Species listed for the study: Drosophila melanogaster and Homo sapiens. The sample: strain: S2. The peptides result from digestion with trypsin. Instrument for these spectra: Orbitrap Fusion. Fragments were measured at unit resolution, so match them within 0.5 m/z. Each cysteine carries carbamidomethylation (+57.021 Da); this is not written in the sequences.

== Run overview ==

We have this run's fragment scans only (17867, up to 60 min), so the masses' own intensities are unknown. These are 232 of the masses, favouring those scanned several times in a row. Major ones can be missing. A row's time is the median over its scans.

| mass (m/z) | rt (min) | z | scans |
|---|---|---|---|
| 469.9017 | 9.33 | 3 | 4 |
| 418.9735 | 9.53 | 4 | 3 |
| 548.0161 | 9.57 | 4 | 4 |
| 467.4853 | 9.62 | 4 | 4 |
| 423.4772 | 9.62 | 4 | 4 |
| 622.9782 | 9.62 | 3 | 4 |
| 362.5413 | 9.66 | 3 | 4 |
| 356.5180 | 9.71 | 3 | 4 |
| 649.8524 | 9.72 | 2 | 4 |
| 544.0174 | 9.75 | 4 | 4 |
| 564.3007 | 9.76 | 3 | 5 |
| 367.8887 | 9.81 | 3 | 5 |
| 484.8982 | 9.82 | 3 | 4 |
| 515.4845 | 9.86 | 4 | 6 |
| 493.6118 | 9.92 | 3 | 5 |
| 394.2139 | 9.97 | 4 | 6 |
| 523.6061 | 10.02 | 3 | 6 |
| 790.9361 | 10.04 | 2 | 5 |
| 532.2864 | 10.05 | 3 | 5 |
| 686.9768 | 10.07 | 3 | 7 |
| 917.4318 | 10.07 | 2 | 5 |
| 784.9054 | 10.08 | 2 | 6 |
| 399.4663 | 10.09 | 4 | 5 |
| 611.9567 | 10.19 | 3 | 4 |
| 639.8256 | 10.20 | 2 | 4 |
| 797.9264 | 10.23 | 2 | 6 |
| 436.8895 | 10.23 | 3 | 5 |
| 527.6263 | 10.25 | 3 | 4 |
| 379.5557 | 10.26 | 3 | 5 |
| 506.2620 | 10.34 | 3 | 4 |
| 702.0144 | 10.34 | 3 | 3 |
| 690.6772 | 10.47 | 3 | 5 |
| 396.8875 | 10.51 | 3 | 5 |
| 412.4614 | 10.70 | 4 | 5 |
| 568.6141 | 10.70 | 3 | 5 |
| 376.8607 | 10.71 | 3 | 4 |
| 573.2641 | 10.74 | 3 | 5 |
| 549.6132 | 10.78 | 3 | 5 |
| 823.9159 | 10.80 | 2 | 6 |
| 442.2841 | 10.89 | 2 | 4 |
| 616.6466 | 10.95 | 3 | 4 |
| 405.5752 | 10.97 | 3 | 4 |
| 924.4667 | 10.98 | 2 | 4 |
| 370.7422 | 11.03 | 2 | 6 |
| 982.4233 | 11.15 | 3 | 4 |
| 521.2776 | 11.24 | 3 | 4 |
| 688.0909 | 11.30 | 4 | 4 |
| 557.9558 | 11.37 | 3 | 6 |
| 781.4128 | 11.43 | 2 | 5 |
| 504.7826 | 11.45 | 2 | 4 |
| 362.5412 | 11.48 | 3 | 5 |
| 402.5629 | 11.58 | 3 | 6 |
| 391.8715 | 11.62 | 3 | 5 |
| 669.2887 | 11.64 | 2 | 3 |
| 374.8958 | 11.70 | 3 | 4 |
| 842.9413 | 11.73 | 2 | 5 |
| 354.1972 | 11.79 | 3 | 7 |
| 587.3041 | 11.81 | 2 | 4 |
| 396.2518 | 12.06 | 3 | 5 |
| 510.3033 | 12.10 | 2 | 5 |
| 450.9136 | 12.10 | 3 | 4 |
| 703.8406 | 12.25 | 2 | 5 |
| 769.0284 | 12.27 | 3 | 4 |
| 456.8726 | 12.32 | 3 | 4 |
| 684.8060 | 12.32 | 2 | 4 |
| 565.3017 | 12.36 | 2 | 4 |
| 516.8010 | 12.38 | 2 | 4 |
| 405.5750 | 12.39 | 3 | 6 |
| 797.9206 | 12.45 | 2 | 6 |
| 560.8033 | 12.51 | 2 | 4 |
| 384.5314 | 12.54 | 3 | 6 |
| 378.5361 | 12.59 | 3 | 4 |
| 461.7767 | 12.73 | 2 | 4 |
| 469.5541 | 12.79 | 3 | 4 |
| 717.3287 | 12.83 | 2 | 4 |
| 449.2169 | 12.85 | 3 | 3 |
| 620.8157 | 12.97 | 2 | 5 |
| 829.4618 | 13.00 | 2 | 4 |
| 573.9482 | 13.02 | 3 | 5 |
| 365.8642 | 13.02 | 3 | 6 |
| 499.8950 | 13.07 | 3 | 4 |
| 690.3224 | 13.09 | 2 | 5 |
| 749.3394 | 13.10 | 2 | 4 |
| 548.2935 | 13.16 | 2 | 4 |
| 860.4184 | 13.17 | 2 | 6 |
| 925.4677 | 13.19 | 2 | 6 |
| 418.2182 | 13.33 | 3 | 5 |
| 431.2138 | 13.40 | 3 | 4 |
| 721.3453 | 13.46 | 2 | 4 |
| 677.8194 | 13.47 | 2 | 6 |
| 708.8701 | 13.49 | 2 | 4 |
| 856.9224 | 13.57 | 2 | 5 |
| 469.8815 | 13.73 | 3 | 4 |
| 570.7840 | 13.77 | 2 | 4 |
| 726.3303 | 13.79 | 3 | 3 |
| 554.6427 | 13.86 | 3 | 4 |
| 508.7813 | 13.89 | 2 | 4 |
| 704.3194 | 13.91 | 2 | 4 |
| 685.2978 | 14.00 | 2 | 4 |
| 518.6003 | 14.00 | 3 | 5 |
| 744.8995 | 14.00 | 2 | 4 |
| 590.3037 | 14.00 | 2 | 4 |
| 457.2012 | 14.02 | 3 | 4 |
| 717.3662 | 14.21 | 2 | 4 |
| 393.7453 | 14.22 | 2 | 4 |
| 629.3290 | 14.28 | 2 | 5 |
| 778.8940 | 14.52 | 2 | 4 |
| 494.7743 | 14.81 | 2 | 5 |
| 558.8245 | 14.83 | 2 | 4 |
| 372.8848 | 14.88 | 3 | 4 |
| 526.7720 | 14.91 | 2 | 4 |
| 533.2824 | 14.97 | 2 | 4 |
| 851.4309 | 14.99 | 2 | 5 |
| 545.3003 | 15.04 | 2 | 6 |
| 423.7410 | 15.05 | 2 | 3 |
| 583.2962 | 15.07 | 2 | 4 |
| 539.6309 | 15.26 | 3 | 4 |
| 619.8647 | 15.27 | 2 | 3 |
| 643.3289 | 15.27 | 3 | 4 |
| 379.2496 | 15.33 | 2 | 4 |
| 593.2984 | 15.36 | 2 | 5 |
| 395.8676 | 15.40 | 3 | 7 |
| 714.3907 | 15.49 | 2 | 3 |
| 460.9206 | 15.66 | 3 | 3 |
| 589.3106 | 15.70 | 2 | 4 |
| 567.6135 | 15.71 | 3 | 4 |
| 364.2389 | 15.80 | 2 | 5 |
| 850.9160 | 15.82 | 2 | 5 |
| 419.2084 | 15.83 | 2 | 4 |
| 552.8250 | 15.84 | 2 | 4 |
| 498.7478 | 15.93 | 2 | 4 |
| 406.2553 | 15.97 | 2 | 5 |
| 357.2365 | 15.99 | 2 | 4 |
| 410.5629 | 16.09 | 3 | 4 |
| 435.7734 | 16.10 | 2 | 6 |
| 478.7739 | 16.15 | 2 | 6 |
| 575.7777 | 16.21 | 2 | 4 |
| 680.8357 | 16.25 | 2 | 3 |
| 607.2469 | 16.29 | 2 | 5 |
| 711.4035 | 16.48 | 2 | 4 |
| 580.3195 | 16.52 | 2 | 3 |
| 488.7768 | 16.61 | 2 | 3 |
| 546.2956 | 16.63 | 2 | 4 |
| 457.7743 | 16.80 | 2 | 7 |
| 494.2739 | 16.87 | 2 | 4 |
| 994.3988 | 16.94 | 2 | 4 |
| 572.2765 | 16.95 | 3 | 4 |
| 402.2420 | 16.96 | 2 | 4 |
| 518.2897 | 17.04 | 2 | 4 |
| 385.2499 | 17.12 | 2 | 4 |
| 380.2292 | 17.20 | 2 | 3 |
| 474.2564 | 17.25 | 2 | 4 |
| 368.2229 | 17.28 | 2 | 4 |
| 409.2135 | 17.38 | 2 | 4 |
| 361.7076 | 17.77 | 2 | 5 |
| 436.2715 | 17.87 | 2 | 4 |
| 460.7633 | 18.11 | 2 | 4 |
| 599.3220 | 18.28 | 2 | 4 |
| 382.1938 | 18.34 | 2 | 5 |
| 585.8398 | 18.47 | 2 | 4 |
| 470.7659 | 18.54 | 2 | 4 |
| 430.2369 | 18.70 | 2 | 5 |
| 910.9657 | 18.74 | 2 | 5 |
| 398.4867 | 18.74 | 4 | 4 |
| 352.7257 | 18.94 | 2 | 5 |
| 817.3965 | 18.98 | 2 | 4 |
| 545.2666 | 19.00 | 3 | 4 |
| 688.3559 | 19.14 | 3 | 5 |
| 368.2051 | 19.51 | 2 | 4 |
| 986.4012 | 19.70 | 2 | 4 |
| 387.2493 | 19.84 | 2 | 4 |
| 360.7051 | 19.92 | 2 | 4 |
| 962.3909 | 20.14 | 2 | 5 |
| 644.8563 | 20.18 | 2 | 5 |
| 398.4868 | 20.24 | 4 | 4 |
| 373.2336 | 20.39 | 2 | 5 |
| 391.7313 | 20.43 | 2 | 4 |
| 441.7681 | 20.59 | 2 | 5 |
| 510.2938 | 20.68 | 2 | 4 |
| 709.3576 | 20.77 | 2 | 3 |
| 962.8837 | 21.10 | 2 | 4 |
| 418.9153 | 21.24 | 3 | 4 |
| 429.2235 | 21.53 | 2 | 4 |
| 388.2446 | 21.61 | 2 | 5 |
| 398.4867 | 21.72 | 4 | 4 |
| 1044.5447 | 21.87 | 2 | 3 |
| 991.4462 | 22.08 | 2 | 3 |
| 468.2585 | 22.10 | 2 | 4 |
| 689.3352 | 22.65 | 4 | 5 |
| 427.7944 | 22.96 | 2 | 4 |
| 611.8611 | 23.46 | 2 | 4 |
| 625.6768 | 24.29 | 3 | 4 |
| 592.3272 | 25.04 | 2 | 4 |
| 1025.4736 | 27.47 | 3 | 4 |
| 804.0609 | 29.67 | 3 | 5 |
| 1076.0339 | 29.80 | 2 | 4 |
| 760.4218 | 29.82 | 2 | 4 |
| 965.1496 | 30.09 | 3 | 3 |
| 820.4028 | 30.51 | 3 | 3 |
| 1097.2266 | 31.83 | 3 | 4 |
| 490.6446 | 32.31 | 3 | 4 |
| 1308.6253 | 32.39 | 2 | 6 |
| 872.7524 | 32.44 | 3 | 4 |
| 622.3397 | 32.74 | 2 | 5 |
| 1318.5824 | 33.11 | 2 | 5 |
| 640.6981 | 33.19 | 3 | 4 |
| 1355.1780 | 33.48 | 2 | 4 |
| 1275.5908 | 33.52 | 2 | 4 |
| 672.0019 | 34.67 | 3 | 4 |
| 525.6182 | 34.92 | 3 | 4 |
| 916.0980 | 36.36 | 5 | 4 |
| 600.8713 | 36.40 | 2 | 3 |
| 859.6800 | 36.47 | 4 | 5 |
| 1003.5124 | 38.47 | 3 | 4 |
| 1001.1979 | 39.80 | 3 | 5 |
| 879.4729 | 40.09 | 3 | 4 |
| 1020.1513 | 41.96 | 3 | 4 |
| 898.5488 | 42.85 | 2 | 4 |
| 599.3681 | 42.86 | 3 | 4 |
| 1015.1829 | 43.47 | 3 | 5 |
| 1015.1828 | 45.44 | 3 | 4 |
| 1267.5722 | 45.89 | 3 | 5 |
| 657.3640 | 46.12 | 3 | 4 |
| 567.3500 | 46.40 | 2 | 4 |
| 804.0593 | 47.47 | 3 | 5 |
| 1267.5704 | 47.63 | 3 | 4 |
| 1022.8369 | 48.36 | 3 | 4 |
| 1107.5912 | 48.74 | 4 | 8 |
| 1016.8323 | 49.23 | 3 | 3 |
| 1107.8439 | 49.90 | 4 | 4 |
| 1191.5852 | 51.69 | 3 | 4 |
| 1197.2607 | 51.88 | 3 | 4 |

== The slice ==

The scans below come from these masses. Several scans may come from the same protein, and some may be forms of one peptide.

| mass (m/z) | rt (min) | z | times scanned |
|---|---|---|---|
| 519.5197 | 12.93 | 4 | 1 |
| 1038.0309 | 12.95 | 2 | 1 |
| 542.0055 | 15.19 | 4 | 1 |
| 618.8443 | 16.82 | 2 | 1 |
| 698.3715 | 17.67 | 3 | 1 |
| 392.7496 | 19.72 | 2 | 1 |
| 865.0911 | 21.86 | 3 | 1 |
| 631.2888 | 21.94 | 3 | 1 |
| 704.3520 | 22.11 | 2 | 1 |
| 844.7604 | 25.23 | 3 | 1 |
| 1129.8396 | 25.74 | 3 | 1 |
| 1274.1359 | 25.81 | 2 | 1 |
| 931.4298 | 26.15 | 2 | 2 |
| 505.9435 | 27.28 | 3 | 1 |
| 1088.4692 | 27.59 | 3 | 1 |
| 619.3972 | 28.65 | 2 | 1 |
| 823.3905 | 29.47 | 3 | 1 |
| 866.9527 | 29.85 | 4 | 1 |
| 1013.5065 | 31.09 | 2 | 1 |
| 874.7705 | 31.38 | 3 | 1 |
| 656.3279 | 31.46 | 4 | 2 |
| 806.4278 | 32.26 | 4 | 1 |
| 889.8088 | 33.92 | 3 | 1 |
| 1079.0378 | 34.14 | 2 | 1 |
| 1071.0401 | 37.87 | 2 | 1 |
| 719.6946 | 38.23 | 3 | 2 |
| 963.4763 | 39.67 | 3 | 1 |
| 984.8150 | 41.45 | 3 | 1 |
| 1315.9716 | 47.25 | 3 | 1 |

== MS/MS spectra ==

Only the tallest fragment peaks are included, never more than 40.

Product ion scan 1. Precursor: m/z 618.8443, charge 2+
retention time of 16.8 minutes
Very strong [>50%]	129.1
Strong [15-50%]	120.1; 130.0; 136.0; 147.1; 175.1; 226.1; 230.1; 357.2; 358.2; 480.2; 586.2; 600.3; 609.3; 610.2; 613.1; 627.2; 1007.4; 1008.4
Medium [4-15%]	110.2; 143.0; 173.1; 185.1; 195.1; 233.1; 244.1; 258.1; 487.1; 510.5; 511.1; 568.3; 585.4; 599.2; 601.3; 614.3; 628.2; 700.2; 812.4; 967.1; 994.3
Fragment ions: 147.1 is y1, 487.1 is y5, 244.1 is y5²⁺, 600.3 is y6, 1007.4 is y9, 568.3 is y10²⁺, 230.1 is b2, 510.5 is b9²⁺, 129.1 is y1-H2O, 136.0 is imm Y, 601.3 is y6 iso1, 1008.4 is y9 iso1
Proposed sequence: TKDEYLGLVAK
Confidence: confident, 99%
Lower-ranked matches: nothing close

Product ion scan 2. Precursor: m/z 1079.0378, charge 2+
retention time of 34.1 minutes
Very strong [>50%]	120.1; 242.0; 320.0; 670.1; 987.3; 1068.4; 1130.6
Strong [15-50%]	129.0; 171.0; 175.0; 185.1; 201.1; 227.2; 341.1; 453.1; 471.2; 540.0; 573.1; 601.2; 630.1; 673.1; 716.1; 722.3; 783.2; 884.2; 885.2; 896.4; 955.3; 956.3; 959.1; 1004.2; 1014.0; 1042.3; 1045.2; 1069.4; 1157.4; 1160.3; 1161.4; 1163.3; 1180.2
Fragment ions: 175.0 is y1, 670.1 is y5, 783.2 is y6, 884.2 is y7, 955.3 is y8, 1068.4 is y9, 201.1 is b2, 471.2 is b5, 453.1 is b5-H2O, 601.2 is b6-NH3, 120.1 is imm F, 885.2 is y7 iso1, 1069.4 is y9 iso1
Proposed sequence: TVGNVFATDAILATIM(ox)CSTR
Confidence: probable, 90%
Lower-ranked matches: nothing close

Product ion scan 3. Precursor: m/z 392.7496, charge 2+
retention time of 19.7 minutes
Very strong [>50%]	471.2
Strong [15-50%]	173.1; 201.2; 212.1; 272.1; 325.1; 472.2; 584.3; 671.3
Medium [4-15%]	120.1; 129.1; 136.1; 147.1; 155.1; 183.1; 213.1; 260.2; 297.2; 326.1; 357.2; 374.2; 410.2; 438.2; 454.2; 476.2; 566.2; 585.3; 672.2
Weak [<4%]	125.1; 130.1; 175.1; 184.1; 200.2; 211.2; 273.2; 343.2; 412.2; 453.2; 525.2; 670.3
Fragment ions: 147.1 is y1, 260.2 is y2, 374.2 is y3, 471.2 is y4, 584.3 is y5, 671.3 is y6, 201.2 is b2, 525.2 is b5, 129.1 is y1-H2O, 357.2 is y3-NH3, 453.2 is y4-H2O, 454.2 is y4-NH3, 183.1 is b2-H2O, 173.1 is a2, 472.2 is y4 iso1, 585.3 is y5 iso1, 672.2 is y6 iso1
Proposed sequence: LSLPNIK
Confidence: confident, 99%
Lower-ranked matches: nothing close

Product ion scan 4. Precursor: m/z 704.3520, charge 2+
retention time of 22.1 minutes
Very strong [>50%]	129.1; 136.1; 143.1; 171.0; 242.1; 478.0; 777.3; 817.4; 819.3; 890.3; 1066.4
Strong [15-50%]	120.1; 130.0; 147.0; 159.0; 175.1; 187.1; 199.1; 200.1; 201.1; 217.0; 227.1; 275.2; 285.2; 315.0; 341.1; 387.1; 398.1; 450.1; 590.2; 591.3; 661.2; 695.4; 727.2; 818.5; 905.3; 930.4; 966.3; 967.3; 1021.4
Fragment ions: 147.0 is y1, 590.2 is y5, 661.2 is y6, 819.3 is y8, 890.3 is y9, 1021.4 is y10, 171.0 is b2, 387.1 is b4, 129.1 is y1-H2O, 143.1 is a2, 695.4 is prec-H2O²⁺
Proposed sequence: VASEMASAAGLLCK
Confidence: confident, 99%
Lower-ranked matches: nothing close

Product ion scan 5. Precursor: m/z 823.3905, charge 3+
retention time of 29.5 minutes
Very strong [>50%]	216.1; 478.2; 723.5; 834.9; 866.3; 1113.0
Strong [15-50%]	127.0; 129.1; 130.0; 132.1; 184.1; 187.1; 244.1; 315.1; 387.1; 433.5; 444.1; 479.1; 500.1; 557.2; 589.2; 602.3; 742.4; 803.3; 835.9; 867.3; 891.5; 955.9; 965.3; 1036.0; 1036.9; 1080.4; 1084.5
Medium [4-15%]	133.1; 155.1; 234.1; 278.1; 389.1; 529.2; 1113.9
Fragment ions: 234.1 is y2, 478.2 is y4, 866.3 is y7, 433.5 is y7²⁺, 965.3 is y8, 1080.4 is y9, 834.9 is y14²⁺, 891.5 is y15²⁺, 955.9 is y16²⁺, 1036.0 is y17²⁺, 1084.5 is y18²⁺, 723.5 is y18³⁺, 1113.0 is y19²⁺, 742.4 is y19³⁺, 244.1 is b2, 589.2 is y5-NH3, 216.1 is a2 or y2-H2O, 557.2 is b10²⁺ or y14³⁺, 479.1 is y4 iso1, 867.3 is y7 iso1
Proposed sequence: GWGPCELPDTFKDVPYQPFSK
Confidence: confident, 99%
Lower-ranked matches: nothing close

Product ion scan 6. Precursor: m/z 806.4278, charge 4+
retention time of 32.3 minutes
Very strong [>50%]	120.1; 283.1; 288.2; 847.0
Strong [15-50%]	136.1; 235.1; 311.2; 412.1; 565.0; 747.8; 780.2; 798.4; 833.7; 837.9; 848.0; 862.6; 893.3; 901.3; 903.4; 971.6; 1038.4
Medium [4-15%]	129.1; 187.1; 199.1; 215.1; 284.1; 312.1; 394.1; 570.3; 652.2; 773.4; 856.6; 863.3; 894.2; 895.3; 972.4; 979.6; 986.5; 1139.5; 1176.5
Fragment ions: 288.2 is y2, 773.4 is y6, 901.3 is y7, 1038.4 is y8, 1139.5 is y9, 570.3 is y9²⁺, 747.8 is y12²⁺, 798.4 is y13²⁺, 847.0 is y14²⁺, 565.0 is y14³⁺, 903.4 is y15²⁺, 1176.5 is y20²⁺, 862.6 is y22³⁺, 971.6 is y25³⁺, 311.2 is b2, 412.1 is b3, 986.5 is b8, 837.9 is y14-H2O²⁺, 394.1 is b3-H2O, 283.1 is a2, 120.1 is imm F, 136.1 is imm Y
Proposed sequence: FYTLIPHNFGVQLPTLIETHQQIEDLR
Confidence: confident, 99%
Lower-ranked matches: nothing close

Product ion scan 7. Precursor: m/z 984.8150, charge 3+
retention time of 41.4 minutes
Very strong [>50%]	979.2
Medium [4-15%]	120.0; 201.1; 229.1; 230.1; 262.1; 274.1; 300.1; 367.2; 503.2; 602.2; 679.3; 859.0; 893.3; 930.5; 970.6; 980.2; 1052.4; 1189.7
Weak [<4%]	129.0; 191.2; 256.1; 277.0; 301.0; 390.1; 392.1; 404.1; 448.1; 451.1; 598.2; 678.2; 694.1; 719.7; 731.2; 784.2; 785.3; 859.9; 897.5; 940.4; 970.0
Fragment ions: 262.1 is y2, 390.1 is y3, 602.2 is y5, 930.5 is y15²⁺, 1052.4 is y17²⁺, 229.1 is b2, 300.1 is b3, 129.0 is y1-H2O, 970.0 is y16-H2O²⁺, 201.1 is a2, 120.0 is imm F
Proposed sequence: DLAFEDGTFPPQQVVDEWFEVLKDK
Confidence: probable, 90%
Lower-ranked matches: nothing close

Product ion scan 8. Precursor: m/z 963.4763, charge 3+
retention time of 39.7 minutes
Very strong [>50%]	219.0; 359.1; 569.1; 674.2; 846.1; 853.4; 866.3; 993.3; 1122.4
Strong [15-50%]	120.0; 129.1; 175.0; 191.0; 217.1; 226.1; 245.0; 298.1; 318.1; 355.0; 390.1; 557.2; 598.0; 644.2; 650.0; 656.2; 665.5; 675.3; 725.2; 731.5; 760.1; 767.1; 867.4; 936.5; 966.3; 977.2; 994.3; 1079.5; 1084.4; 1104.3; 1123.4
Fragment ions: 175.0 is y1, 644.2 is y5, 846.1 is y7, 993.3 is y8, 1122.4 is y9, 674.2 is y11²⁺, 731.5 is y12²⁺, 853.4 is y14²⁺, 219.0 is b2, 318.1 is b3, 1084.4 is b10, 1104.3 is y9-H2O, 191.0 is a2, 120.0 is imm F, 994.3 is y8 iso1, 1123.4 is y9 iso1
Proposed sequence: AFVPISPEGWVPFNPQEFSDLNELR
Confidence: probable, 90%
Lower-ranked matches: nothing close

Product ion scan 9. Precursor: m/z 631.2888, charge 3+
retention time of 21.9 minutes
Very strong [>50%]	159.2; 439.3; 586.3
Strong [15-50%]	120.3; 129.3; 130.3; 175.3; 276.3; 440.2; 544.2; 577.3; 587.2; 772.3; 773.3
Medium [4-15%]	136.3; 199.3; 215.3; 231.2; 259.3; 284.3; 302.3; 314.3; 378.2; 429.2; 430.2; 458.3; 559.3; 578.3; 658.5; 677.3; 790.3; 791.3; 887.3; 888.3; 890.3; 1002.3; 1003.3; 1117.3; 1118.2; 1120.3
Fragment ions: 175.3 is y1, 439.3 is y3, 586.3 is y4, 772.3 is y5, 887.3 is y6, 1002.3 is y7, 1117.3 is y8, 658.5 is y10²⁺, 577.3 is b5, 890.3 is b8, 1120.3 is b10, 259.3 is b2-NH3 or y2-NH3, 276.3 is y2 or b2, 559.3 is y8²⁺ or b5-H2O, 120.3 is imm F, 136.3 is imm Y, 159.2 is imm W, 440.2 is y3 iso1, 578.3 is b5 iso1, 587.2 is y4 iso1, 773.3 is y5 iso1, 888.3 is y6 iso1, 1003.3 is y7 iso1, 1118.2 is y8 iso1
Proposed sequence: FKETAPTDDDWFYTR
Confidence: confident, 99%
Lower-ranked matches: nothing close

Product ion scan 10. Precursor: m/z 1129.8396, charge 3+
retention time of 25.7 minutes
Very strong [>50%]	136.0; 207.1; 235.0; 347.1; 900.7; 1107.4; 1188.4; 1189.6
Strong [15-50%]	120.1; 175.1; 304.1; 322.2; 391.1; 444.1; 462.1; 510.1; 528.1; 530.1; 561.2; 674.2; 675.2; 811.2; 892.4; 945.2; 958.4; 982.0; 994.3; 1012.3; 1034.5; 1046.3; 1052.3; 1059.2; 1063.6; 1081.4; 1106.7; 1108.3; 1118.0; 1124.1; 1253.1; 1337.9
Fragment ions: 175.1 is y1, 347.1 is y3, 462.1 is y4, 561.2 is y5, 674.2 is y6, 811.2 is y7, 958.4 is y8, 530.1 is y9²⁺, 900.7 is y15²⁺, 982.0 is y16²⁺, 1063.6 is y17²⁺, 1107.4 is y18²⁺, 1188.4 is y19²⁺, 1337.9 is y22²⁺, 235.0 is b2, 322.2 is b3, 1012.3 is b10, 444.1 is y4-H2O, 304.1 is b3-H2O, 391.1 is b4-H2O, 207.1 is a2, 528.1 is a5, 1124.1 is prec-H2O³⁺, 120.1 is imm F, 136.0 is imm Y, 675.2 is y6 iso1
Proposed sequence: YASSFGTGIQYSYYHEEDETTFHLVDTAR
Confidence: confident, 99%
Lower-ranked matches: nothing close

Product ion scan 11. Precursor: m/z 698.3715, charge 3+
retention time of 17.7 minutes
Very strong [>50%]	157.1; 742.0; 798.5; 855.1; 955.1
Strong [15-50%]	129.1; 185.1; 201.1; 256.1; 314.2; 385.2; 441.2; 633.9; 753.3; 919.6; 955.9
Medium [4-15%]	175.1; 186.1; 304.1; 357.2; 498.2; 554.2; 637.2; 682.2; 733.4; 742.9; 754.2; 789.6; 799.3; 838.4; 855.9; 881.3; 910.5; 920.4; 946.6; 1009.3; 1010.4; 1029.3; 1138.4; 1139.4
Fragment ions: 175.1 is y1, 304.1 is y2, 441.2 is y3, 554.2 is y4, 682.2 is y5, 753.3 is y6, 881.3 is y7, 1009.3 is y8, 1138.4 is y9, 633.9 is y10²⁺, 742.0 is y12²⁺, 798.5 is y13²⁺, 855.1 is y14²⁺, 919.6 is y15²⁺, 955.1 is y16²⁺, 637.2 is y16³⁺, 185.1 is b2, 256.1 is b3, 385.2 is b4, 498.2 is b5, 910.5 is y15-H2O²⁺, 357.2 is a4, 157.1 is a2 or y1-H2O, 754.2 is y6 iso1, 1010.4 is y8 iso1, 1139.4 is y9 iso1
Proposed sequence: AIAELISEKEQQAQLHER
Confidence: confident, 99%
Lower-ranked matches: nothing close

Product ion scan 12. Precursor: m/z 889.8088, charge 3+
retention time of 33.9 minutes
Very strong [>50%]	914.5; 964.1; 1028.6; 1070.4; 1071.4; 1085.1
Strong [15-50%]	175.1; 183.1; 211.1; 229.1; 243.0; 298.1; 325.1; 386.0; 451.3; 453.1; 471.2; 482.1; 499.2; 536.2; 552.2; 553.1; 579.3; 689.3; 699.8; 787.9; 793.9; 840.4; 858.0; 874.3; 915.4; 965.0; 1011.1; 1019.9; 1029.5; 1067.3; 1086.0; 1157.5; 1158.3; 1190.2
Fragment ions: 175.1 is y1, 451.3 is y3, 552.2 is y4, 689.3 is y5, 874.3 is y7, 1070.4 is y9, 536.2 is y9²⁺, 1157.5 is y10, 579.3 is y10²⁺, 699.8 is y12²⁺, 858.0 is y15²⁺, 914.5 is y16²⁺, 964.1 is y17²⁺, 1028.6 is y18²⁺, 1085.1 is y19²⁺, 1190.2 is y21²⁺, 793.9 is y21³⁺, 386.0 is b4, 499.2 is b5, 840.4 is b8, 482.1 is b5-NH3, 471.2 is a5, 1071.4 is y9 iso1, 1158.3 is y10 iso1
Proposed sequence: SSNPLLEVINTTLQSPVANHTLYR
Confidence: confident, 99%
Lower-ranked matches: nothing close

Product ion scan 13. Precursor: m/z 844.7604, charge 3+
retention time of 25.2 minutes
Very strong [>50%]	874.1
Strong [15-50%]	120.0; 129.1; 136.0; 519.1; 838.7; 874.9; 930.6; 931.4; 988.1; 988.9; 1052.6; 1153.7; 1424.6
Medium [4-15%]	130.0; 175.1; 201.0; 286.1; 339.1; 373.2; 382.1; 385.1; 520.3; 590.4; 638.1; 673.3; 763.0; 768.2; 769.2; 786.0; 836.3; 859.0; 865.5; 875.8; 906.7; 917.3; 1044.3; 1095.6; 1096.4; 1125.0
Fragment ions: 519.1 is y4, 590.4 is y5, 874.1 is y15²⁺, 930.6 is y16²⁺, 988.1 is y17²⁺, 1052.6 is y18²⁺, 1095.6 is y19²⁺, 286.1 is b5, 673.3 is b9, 129.1 is y1-H2O, 768.2 is b10-H2O, 906.7 is b19-H2O²⁺, 201.0 is a4, 838.7 is prec-H2O³⁺, 120.0 is imm F, 520.3 is y4 iso1
Proposed sequence: GGGGGGSQDLPMRPVDFSNLAPFKK
Confidence: probable, 90%
Lower-ranked matches: nothing close

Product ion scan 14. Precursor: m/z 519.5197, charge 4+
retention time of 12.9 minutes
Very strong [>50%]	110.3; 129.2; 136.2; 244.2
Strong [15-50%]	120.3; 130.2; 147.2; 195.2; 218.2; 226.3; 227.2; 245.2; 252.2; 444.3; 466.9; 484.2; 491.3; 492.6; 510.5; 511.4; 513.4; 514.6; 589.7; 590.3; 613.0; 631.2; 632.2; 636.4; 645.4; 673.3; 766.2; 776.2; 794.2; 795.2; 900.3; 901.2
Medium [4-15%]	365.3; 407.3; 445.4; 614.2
Fragment ions: 147.2 is y1, 218.2 is y2, 444.3 is y4, 613.0 is y11²⁺, 252.2 is b3, 365.3 is b4, 645.4 is b12²⁺, 129.2 is y1-H2O, 636.4 is b12-H2O²⁺, 110.3 is imm H, 136.2 is imm Y, 445.4 is y4 iso1
Proposed sequence: GGHLSVYHSTYSITKPEAK
Confidence: confident, 99%
Lower-ranked matches: nothing close

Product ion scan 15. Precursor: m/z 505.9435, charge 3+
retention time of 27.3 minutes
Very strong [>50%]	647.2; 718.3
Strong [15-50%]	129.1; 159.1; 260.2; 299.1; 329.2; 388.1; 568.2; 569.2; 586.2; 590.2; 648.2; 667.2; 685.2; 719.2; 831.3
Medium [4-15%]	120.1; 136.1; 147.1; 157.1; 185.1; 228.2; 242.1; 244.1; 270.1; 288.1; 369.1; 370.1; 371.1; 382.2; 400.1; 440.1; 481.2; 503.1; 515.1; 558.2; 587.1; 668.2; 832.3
Fragment ions: 147.1 is y1, 260.2 is y2, 388.1 is y3, 503.1 is y4, 590.2 is y5, 647.2 is y6, 718.3 is y7, 831.3 is y8, 288.1 is b2, 515.1 is b4, 586.2 is b5, 685.2 is b6, 400.1 is b7²⁺, 242.1 is y2-H2O, 370.1 is y3-H2O, 270.1 is b2-H2O, 369.1 is b3-H2O, 568.2 is b5-H2O, 667.2 is b6-H2O, 558.2 is a5, 587.1 is b5 iso1, 648.2 is y6 iso1, 719.2 is y7 iso1, 832.3 is y8 iso1
Proposed sequence: WTVQAVLAGSDQLK
Confidence: confident, 99%
Lower-ranked matches: nothing close

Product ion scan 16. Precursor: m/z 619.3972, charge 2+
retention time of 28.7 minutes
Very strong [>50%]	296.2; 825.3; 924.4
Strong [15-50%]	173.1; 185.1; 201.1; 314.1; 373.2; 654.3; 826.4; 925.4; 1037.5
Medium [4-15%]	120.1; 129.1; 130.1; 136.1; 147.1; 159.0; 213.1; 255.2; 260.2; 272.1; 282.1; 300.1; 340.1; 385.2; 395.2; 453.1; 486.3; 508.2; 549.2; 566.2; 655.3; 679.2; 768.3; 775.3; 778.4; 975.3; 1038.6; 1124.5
Fragment ions: 147.1 is y1, 260.2 is y2, 373.2 is y3, 486.3 is y4, 654.3 is y6, 768.3 is y7, 825.3 is y8, 924.4 is y9, 1037.5 is y10, 1124.5 is y11, 201.1 is b2, 314.1 is b3, 296.2 is b3-H2O, 395.2 is b4-H2O, 453.1 is b5-NH3, 566.2 is b6-H2O, 173.1 is a2, 385.2 is a4, 655.3 is y6 iso1, 826.4 is y8 iso1, 925.4 is y9 iso1, 1038.6 is y10 iso1
Proposed sequence: LSLVGNPAILLK
Confidence: confident, 99%
Lower-ranked matches: nothing close

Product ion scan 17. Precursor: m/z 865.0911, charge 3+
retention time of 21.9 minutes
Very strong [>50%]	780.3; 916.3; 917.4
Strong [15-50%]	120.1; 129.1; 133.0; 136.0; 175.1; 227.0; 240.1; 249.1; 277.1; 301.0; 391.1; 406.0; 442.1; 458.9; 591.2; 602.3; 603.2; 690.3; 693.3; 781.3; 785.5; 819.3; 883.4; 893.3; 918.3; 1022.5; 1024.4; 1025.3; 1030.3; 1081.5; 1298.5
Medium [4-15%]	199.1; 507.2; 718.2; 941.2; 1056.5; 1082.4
Fragment ions: 175.1 is y1, 391.1 is y3, 591.2 is y5, 690.3 is y6, 819.3 is y7, 916.3 is y8, 458.9 is y8²⁺, 1030.3 is y9, 785.5 is y14²⁺, 1056.5 is y19²⁺, 1024.4 is b9, 718.2 is b13²⁺, 301.0 is b3-H2O, 893.3 is b8-H2O, 883.4 is a8, 136.0 is imm Y, 917.4 is y8 iso1, 1025.3 is b9 iso1
Proposed sequence: ASCYSVDKLPLNSQNPEVTVTDR
Confidence: probable, 90%
Lower-ranked matches: nothing close

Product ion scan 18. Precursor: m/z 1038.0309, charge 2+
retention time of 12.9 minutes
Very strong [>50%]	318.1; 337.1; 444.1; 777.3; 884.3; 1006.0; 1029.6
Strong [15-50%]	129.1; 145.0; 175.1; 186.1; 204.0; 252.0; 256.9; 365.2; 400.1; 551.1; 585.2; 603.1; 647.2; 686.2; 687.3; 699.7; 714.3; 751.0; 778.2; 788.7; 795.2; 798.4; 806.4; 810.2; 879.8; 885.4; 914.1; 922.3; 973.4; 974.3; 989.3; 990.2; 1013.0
Same neutral mass as scan 14, in a different charge state and at about the same time. Shared peaks include scan 14's b3, b4 and y4.
Fragment ions: 444.1 is y4, 252.0 is b3, 365.2 is b4, 551.1 is b6, 714.3 is b7, 129.1 is y1-H2O
Proposed sequence: GGHLSVYHSTYSITKPEAK
Confidence: probable, 90%
Lower-ranked matches: nothing close

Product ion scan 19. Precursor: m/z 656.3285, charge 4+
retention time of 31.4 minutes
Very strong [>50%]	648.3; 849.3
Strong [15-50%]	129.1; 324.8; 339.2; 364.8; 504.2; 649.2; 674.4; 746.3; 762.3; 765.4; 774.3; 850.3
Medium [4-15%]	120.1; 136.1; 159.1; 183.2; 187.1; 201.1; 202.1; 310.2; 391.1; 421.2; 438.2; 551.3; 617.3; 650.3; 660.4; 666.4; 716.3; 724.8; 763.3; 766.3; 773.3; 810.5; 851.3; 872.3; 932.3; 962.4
Fragment ions: 310.2 is y2, 438.2 is y3, 551.3 is y4, 762.3 is y6, 849.3 is y7, 962.4 is y8, 129.1 is b2, 674.4 is b12²⁺, 774.3 is b14²⁺, 421.2 is y3-NH3, 765.4 is b14-H2O²⁺, 324.8 is y5²⁺ or b6²⁺, 648.3 is y5 or b6, 136.1 is imm Y, 763.3 is y6 iso1, 850.3 is y7 iso1
Proposed sequence: AGECTEEEVDKVVTIISNPLQYK
Confidence: confident, 99%
Lower-ranked matches: nothing close

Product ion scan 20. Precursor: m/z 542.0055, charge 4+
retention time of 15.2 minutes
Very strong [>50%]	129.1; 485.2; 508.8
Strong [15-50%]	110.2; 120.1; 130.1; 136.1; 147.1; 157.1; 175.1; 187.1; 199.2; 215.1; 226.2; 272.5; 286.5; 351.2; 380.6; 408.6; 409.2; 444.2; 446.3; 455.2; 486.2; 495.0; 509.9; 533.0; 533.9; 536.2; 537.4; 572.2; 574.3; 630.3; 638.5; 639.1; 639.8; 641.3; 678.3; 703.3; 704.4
Fragment ions: 147.1 is y1, 485.2 is y4, 639.8 is y10²⁺, 572.2 is b4, 351.2 is b5²⁺, 408.6 is b6²⁺, 444.2 is b7²⁺, 508.8 is b8²⁺, 574.3 is b9²⁺, 639.1 is b10²⁺, 703.3 is b11²⁺, 129.1 is y1-H2O, 110.2 is imm H, 120.1 is imm F, 136.1 is imm Y, 486.2 is y4 iso1
Proposed sequence: YRDHEDAEMEEFKPQIK
Confidence: confident, 99%
Lower-ranked matches: nothing close

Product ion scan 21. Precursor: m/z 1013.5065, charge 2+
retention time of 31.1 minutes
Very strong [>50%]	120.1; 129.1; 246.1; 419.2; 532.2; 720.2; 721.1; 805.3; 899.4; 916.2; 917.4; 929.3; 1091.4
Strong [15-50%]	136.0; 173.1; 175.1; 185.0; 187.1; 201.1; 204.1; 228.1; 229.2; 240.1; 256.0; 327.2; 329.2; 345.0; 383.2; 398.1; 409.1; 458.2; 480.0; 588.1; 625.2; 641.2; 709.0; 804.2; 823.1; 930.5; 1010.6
Fragment ions: 204.1 is y2, 419.2 is y4, 532.2 is y5, 246.1 is b2, 409.1 is b3, 480.0 is b4, 721.1 is b6, 129.1 is y1-H2O, 120.1 is imm F, 136.0 is imm Y
Proposed sequence: MNYAQLNDFGNLIISQGK
Confidence: probable, 90%
Lower-ranked matches: nothing close

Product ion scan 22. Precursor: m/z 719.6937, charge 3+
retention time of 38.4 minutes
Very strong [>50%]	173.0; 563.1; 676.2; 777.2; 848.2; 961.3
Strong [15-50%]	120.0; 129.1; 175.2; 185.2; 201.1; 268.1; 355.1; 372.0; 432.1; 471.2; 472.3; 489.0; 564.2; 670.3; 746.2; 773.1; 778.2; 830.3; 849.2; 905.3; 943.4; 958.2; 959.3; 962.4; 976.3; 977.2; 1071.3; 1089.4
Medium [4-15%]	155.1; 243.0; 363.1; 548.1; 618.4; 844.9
The same neutral mass as scan 2, in a different charge state, but 4 min later. Shared peaks include scan 2's b2, b5, y1 and y5.
Fragment ions: 175.2 is y1, 363.1 is y3, 670.3 is y5, 201.1 is b2, 372.0 is b4, 471.2 is b5, 905.3 is b9, 976.3 is b10, 489.0 is b10²⁺, 1089.4 is b11, 355.1 is b4-NH3, 173.0 is a2, 618.4 is b6 or y11-NH3²⁺, 120.0 is imm F
Proposed sequence: TVGNVFATDAILATIM(ox)CSTR
Confidence: confident, 99%
Lower-ranked matches: nothing close

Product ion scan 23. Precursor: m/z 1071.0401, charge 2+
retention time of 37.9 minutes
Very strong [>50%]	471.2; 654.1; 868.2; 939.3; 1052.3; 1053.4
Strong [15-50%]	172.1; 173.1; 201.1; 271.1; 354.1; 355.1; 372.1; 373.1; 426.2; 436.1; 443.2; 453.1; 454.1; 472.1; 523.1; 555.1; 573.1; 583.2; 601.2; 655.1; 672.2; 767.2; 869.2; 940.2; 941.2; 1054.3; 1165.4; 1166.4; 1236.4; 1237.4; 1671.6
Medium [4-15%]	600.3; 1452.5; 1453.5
Relative to scan 22, this peptide measures about 15.99 Da lighter. Recurring here: that scan's b2, b4 and b5. Moved by the same mass: scan 22's y5 to 654.1.
Fragment ions: 523.1 is y4, 654.1 is y5, 767.2 is y6, 868.2 is y7, 939.3 is y8, 1052.3 is y9, 1165.4 is y10, 583.2 is y10²⁺, 1236.4 is y11, 1452.5 is y13, 201.1 is b2, 372.1 is b4, 471.2 is b5, 354.1 is b4-H2O, 453.1 is b5-H2O, 454.1 is b5-NH3, 600.3 is b6-H2O, 601.2 is b6-NH3, 672.2 is b7-NH3, 173.1 is a2, 443.2 is a5, 655.1 is y5 iso1, 869.2 is y7 iso1, 940.2 is y8 iso1, 1053.4 is y9 iso1, 1166.4 is y10 iso1, 1237.4 is y11 iso1, 1453.5 is y13 iso1
Proposed sequence: TVGNVFATDAILATIMCSTR
Confidence: confident, 99%
Lower-ranked matches: nothing close

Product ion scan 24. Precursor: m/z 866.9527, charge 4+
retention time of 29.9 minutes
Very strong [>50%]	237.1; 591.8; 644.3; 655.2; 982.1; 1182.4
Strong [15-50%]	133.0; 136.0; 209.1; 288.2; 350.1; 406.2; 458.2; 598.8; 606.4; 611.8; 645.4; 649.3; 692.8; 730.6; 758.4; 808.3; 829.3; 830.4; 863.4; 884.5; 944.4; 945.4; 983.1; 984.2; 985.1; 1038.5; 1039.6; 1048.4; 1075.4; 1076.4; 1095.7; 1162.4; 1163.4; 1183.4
Fragment ions: 288.2 is y2, 458.2 is y4, 644.3 is y5, 829.3 is y7, 944.4 is y8, 1075.4 is y9, 1162.4 is y10, 863.4 is y22³⁺, 237.1 is b2, 350.1 is b3, 758.4 is b13²⁺, 982.1 is b17²⁺, 655.2 is b17³⁺, 1038.5 is b18²⁺, 692.8 is b18³⁺, 1095.7 is b19²⁺, 730.6 is b19³⁺, 209.1 is a2, 645.4 is y5 iso1, 945.4 is y8 iso1, 1076.4 is y9 iso1, 1163.4 is y10 iso1
Proposed sequence: HVILGTQQFKPHEFATQINLSMDNAWGILR
Confidence: confident, 99%
Lower-ranked matches: nothing close

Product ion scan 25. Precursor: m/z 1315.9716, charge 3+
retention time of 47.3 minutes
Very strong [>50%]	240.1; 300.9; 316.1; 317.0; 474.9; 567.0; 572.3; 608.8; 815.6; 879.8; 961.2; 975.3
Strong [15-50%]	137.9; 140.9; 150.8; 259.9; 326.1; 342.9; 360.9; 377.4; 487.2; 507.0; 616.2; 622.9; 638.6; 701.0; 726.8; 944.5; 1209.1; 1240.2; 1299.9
Fragment ions: nothing assigned
Proposed sequence: none found

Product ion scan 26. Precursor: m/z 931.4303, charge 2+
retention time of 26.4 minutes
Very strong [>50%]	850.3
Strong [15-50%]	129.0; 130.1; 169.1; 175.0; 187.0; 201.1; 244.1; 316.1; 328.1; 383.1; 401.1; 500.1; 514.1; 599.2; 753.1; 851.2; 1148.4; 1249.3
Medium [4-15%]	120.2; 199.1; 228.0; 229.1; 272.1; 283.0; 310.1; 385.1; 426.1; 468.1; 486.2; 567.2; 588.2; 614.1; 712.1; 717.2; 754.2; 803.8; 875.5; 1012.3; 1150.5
Fragment ions: 588.2 is y4, 717.2 is y5, 1148.4 is y9, 1249.3 is y10, 187.0 is b2, 401.1 is b4, 514.1 is b5, 129.0 is y1-H2O, 244.1 is y2-H2O, 169.1 is b2-H2O, 383.1 is b4-H2O, 486.2 is a5
Proposed sequence: EGVDIVTCGTLEYYDK
Confidence: probable, 90%
Lower-ranked matches: nothing close

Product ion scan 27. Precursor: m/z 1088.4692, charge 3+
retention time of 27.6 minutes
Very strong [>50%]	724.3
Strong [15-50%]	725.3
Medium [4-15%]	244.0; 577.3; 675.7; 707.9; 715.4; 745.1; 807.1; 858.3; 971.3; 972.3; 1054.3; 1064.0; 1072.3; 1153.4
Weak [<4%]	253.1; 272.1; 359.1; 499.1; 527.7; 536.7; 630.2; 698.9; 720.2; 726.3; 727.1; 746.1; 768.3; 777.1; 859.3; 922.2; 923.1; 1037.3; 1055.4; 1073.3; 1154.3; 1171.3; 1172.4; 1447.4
Fragment ions: 272.1 is y2, 359.1 is y3, 720.2 is y6, 807.1 is y7, 922.2 is y8, 1037.3 is y9, 675.7 is y12²⁺, 1447.4 is y13, 724.3 is y13²⁺, 253.1 is b2, 630.2 is b5, 745.1 is b6, 858.3 is b7, 971.3 is b8, 1072.3 is b9, 707.9 is b12²⁺, 1054.3 is b9-H2O, 1153.4 is b10-H2O, 746.1 is b6 iso1, 859.3 is b7 iso1, 923.1 is y8 iso1, 972.3 is b8 iso1, 1055.4 is b9-H2O iso1, 1073.3 is b9 iso1, 1154.3 is b10-H2O iso1
Proposed sequence: DHTEFDLLTVNESSVEPPTDDDSSCNSPR
Confidence: confident, 99%
Lower-ranked matches: nothing close

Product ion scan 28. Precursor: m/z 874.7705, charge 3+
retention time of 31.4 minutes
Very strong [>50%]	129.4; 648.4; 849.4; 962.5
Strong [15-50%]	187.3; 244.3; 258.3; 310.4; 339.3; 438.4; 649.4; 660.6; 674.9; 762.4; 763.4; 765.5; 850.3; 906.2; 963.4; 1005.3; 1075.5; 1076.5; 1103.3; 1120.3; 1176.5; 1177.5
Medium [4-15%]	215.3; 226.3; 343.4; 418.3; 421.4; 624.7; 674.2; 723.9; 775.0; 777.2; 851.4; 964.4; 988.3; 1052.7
The same neutral mass as scan 19, in a different charge state and at about the same time. The peaks in common include scan 19's b12²⁺, y2, y3, y6, y7 and y8.
Fragment ions: 310.4 is y2, 438.4 is y3, 648.4 is y5, 762.4 is y6, 849.4 is y7, 962.5 is y8, 1075.5 is y9, 1176.5 is y10, 1052.7 is y18²⁺, 1103.3 is y19²⁺, 258.3 is b3, 418.3 is b4, 777.2 is b7, 906.2 is b8, 1005.3 is b9, 1120.3 is b10, 624.7 is b11²⁺, 674.2 is b12²⁺, 723.9 is b13²⁺, 765.5 is b14-H2O²⁺, 988.3 is y17²⁺ or b18²⁺, 649.4 is y5 iso1, 763.4 is y6 iso1, 850.3 is y7 iso1, 963.4 is y8 iso1, 1076.5 is y9 iso1, 1177.5 is y10 iso1
Proposed sequence: AGECTEEEVDKVVTIISNPLQYK
Confidence: confident, 99%
Lower-ranked matches: nothing close

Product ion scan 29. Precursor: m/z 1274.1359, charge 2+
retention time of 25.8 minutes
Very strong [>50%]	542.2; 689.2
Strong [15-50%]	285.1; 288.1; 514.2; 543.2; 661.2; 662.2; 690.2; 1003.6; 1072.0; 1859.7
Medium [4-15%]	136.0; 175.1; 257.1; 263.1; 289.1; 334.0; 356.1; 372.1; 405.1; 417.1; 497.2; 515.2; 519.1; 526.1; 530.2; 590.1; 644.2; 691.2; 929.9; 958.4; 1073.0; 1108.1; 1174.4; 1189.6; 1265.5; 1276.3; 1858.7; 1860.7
Fragment ions: 175.1 is y1, 288.1 is y2, 417.1 is y3, 530.2 is y4, 958.4 is y8, 1174.4 is y10, 1858.7 is y16, 929.9 is y16²⁺, 1003.6 is y17²⁺, 1072.0 is y18²⁺, 1189.6 is y20²⁺, 334.0 is b3, 405.1 is b4, 542.2 is b5, 689.2 is b6, 514.2 is a5, 661.2 is a6, 136.0 is imm Y, 543.2 is b5 iso1, 690.2 is b6 iso1, 1859.7 is y16 iso1
Proposed sequence: AVYAHFPINCVTSENNTVIEIR
Confidence: confident, 99%
Lower-ranked matches: nothing close

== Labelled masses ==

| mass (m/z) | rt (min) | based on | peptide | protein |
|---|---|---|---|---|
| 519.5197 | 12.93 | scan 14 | GGHLSVYHSTYSITKPEAK | Srp54 |
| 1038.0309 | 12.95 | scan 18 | GGHLSVYHSTYSITKPEAK | Srp54 |
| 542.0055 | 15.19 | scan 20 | YRDHEDAEMEEFKPQIK | LD23187p (Q95TU2) |
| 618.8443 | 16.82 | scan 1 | TKDEYLGLVAK | MED15 |
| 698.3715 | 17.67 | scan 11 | AIAELISEKEQQAQLHER | tacc |
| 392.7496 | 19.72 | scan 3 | LSLPNIK | eIF3d1 |
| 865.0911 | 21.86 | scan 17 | ASCYSVDKLPLNSQNPEVTVTDR | AGO2 |
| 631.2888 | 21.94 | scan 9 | FKETAPTDDDWFYTR | RpS19b |
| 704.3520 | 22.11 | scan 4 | VASEMASAAGLLCK | Hem |
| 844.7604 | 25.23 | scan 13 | GGGGGGSQDLPMRPVDFSNLAPFKK | Rm62 |
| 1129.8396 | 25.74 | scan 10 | YASSFGTGIQYSYYHEEDETTFHLVDTAR | eIF3d1 |
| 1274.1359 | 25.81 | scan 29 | AVYAHFPINCVTSENNTVIEIR | RpL9 |
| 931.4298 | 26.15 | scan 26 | EGVDIVTCGTLEYYDK | eIF3d1 |
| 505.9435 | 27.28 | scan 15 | WTVQAVLAGSDQLK | eIF3d1 |
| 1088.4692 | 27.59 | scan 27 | DHTEFDLLTVNESSVEPPTDDDSSCNSPR | eIF3d1 |
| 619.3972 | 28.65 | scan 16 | LSLVGNPAILLK | Hem |
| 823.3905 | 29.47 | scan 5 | GWGPCELPDTFKDVPYQPFSK | eIF3d1 |
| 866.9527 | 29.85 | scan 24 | HVILGTQQFKPHEFATQINLSMDNAWGILR | eIF3d1 |
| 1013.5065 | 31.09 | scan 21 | MNYAQLNDFGNLIISQGK | a variant or close relative of AGO2 |
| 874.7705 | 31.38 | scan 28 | AGECTEEEVDKVVTIISNPLQYK | RpS18 |
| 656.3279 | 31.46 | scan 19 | AGECTEEEVDKVVTIISNPLQYK | RpS18 |
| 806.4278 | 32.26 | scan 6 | FYTLIPHNFGVQLPTLIETHQQIEDLR | Parp |
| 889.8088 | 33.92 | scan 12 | SSNPLLEVINTTLQSPVANHTLYR | MED15 |
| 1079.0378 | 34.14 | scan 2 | TVGNVFATDAILATIM(ox)CSTR | eIF3d1 |
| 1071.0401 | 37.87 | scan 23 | TVGNVFATDAILATIMCSTR | eIF3d1 |
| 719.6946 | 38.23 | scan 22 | TVGNVFATDAILATIM(ox)CSTR | eIF3d1 |
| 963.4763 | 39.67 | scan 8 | AFVPISPEGWVPFNPQEFSDLNELR | Hem |
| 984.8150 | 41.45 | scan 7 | DLAFEDGTFPPQQVVDEWFEVLKDK | PRL-1 |
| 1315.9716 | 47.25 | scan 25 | unknown | - |

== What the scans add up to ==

- Scans 1 and 12: 2 peptides of Mediator of RNA polymerase II transcription subunit 15 (MED15, Q9Y149). These scans cover residues 46-56 and 562-585 of its 749 residues.
- Scans 2, 3, 5, 10, 15, 22, 23, 24, 26 and 27: 8 peptides of Eukaryotic translation initiation factor 3 subunit D-1 (eIF3d1, Q9VCK0). These scans cover residues 25-45, 69-97, 188-210, 247-266, 288-316, 442-455 and 470-499 of its 560 residues.
- Scans 4, 8 and 16: 3 peptides of Membrane-associated protein Hem (Hem, P55162). These scans cover residues 225-236, 813-837 and 954-967 of its 1126 residues.
- Scans 17 and 21: 2 peptides of Protein argonaute-2 (AGO2, Q9VUQ5) or of its close relatives.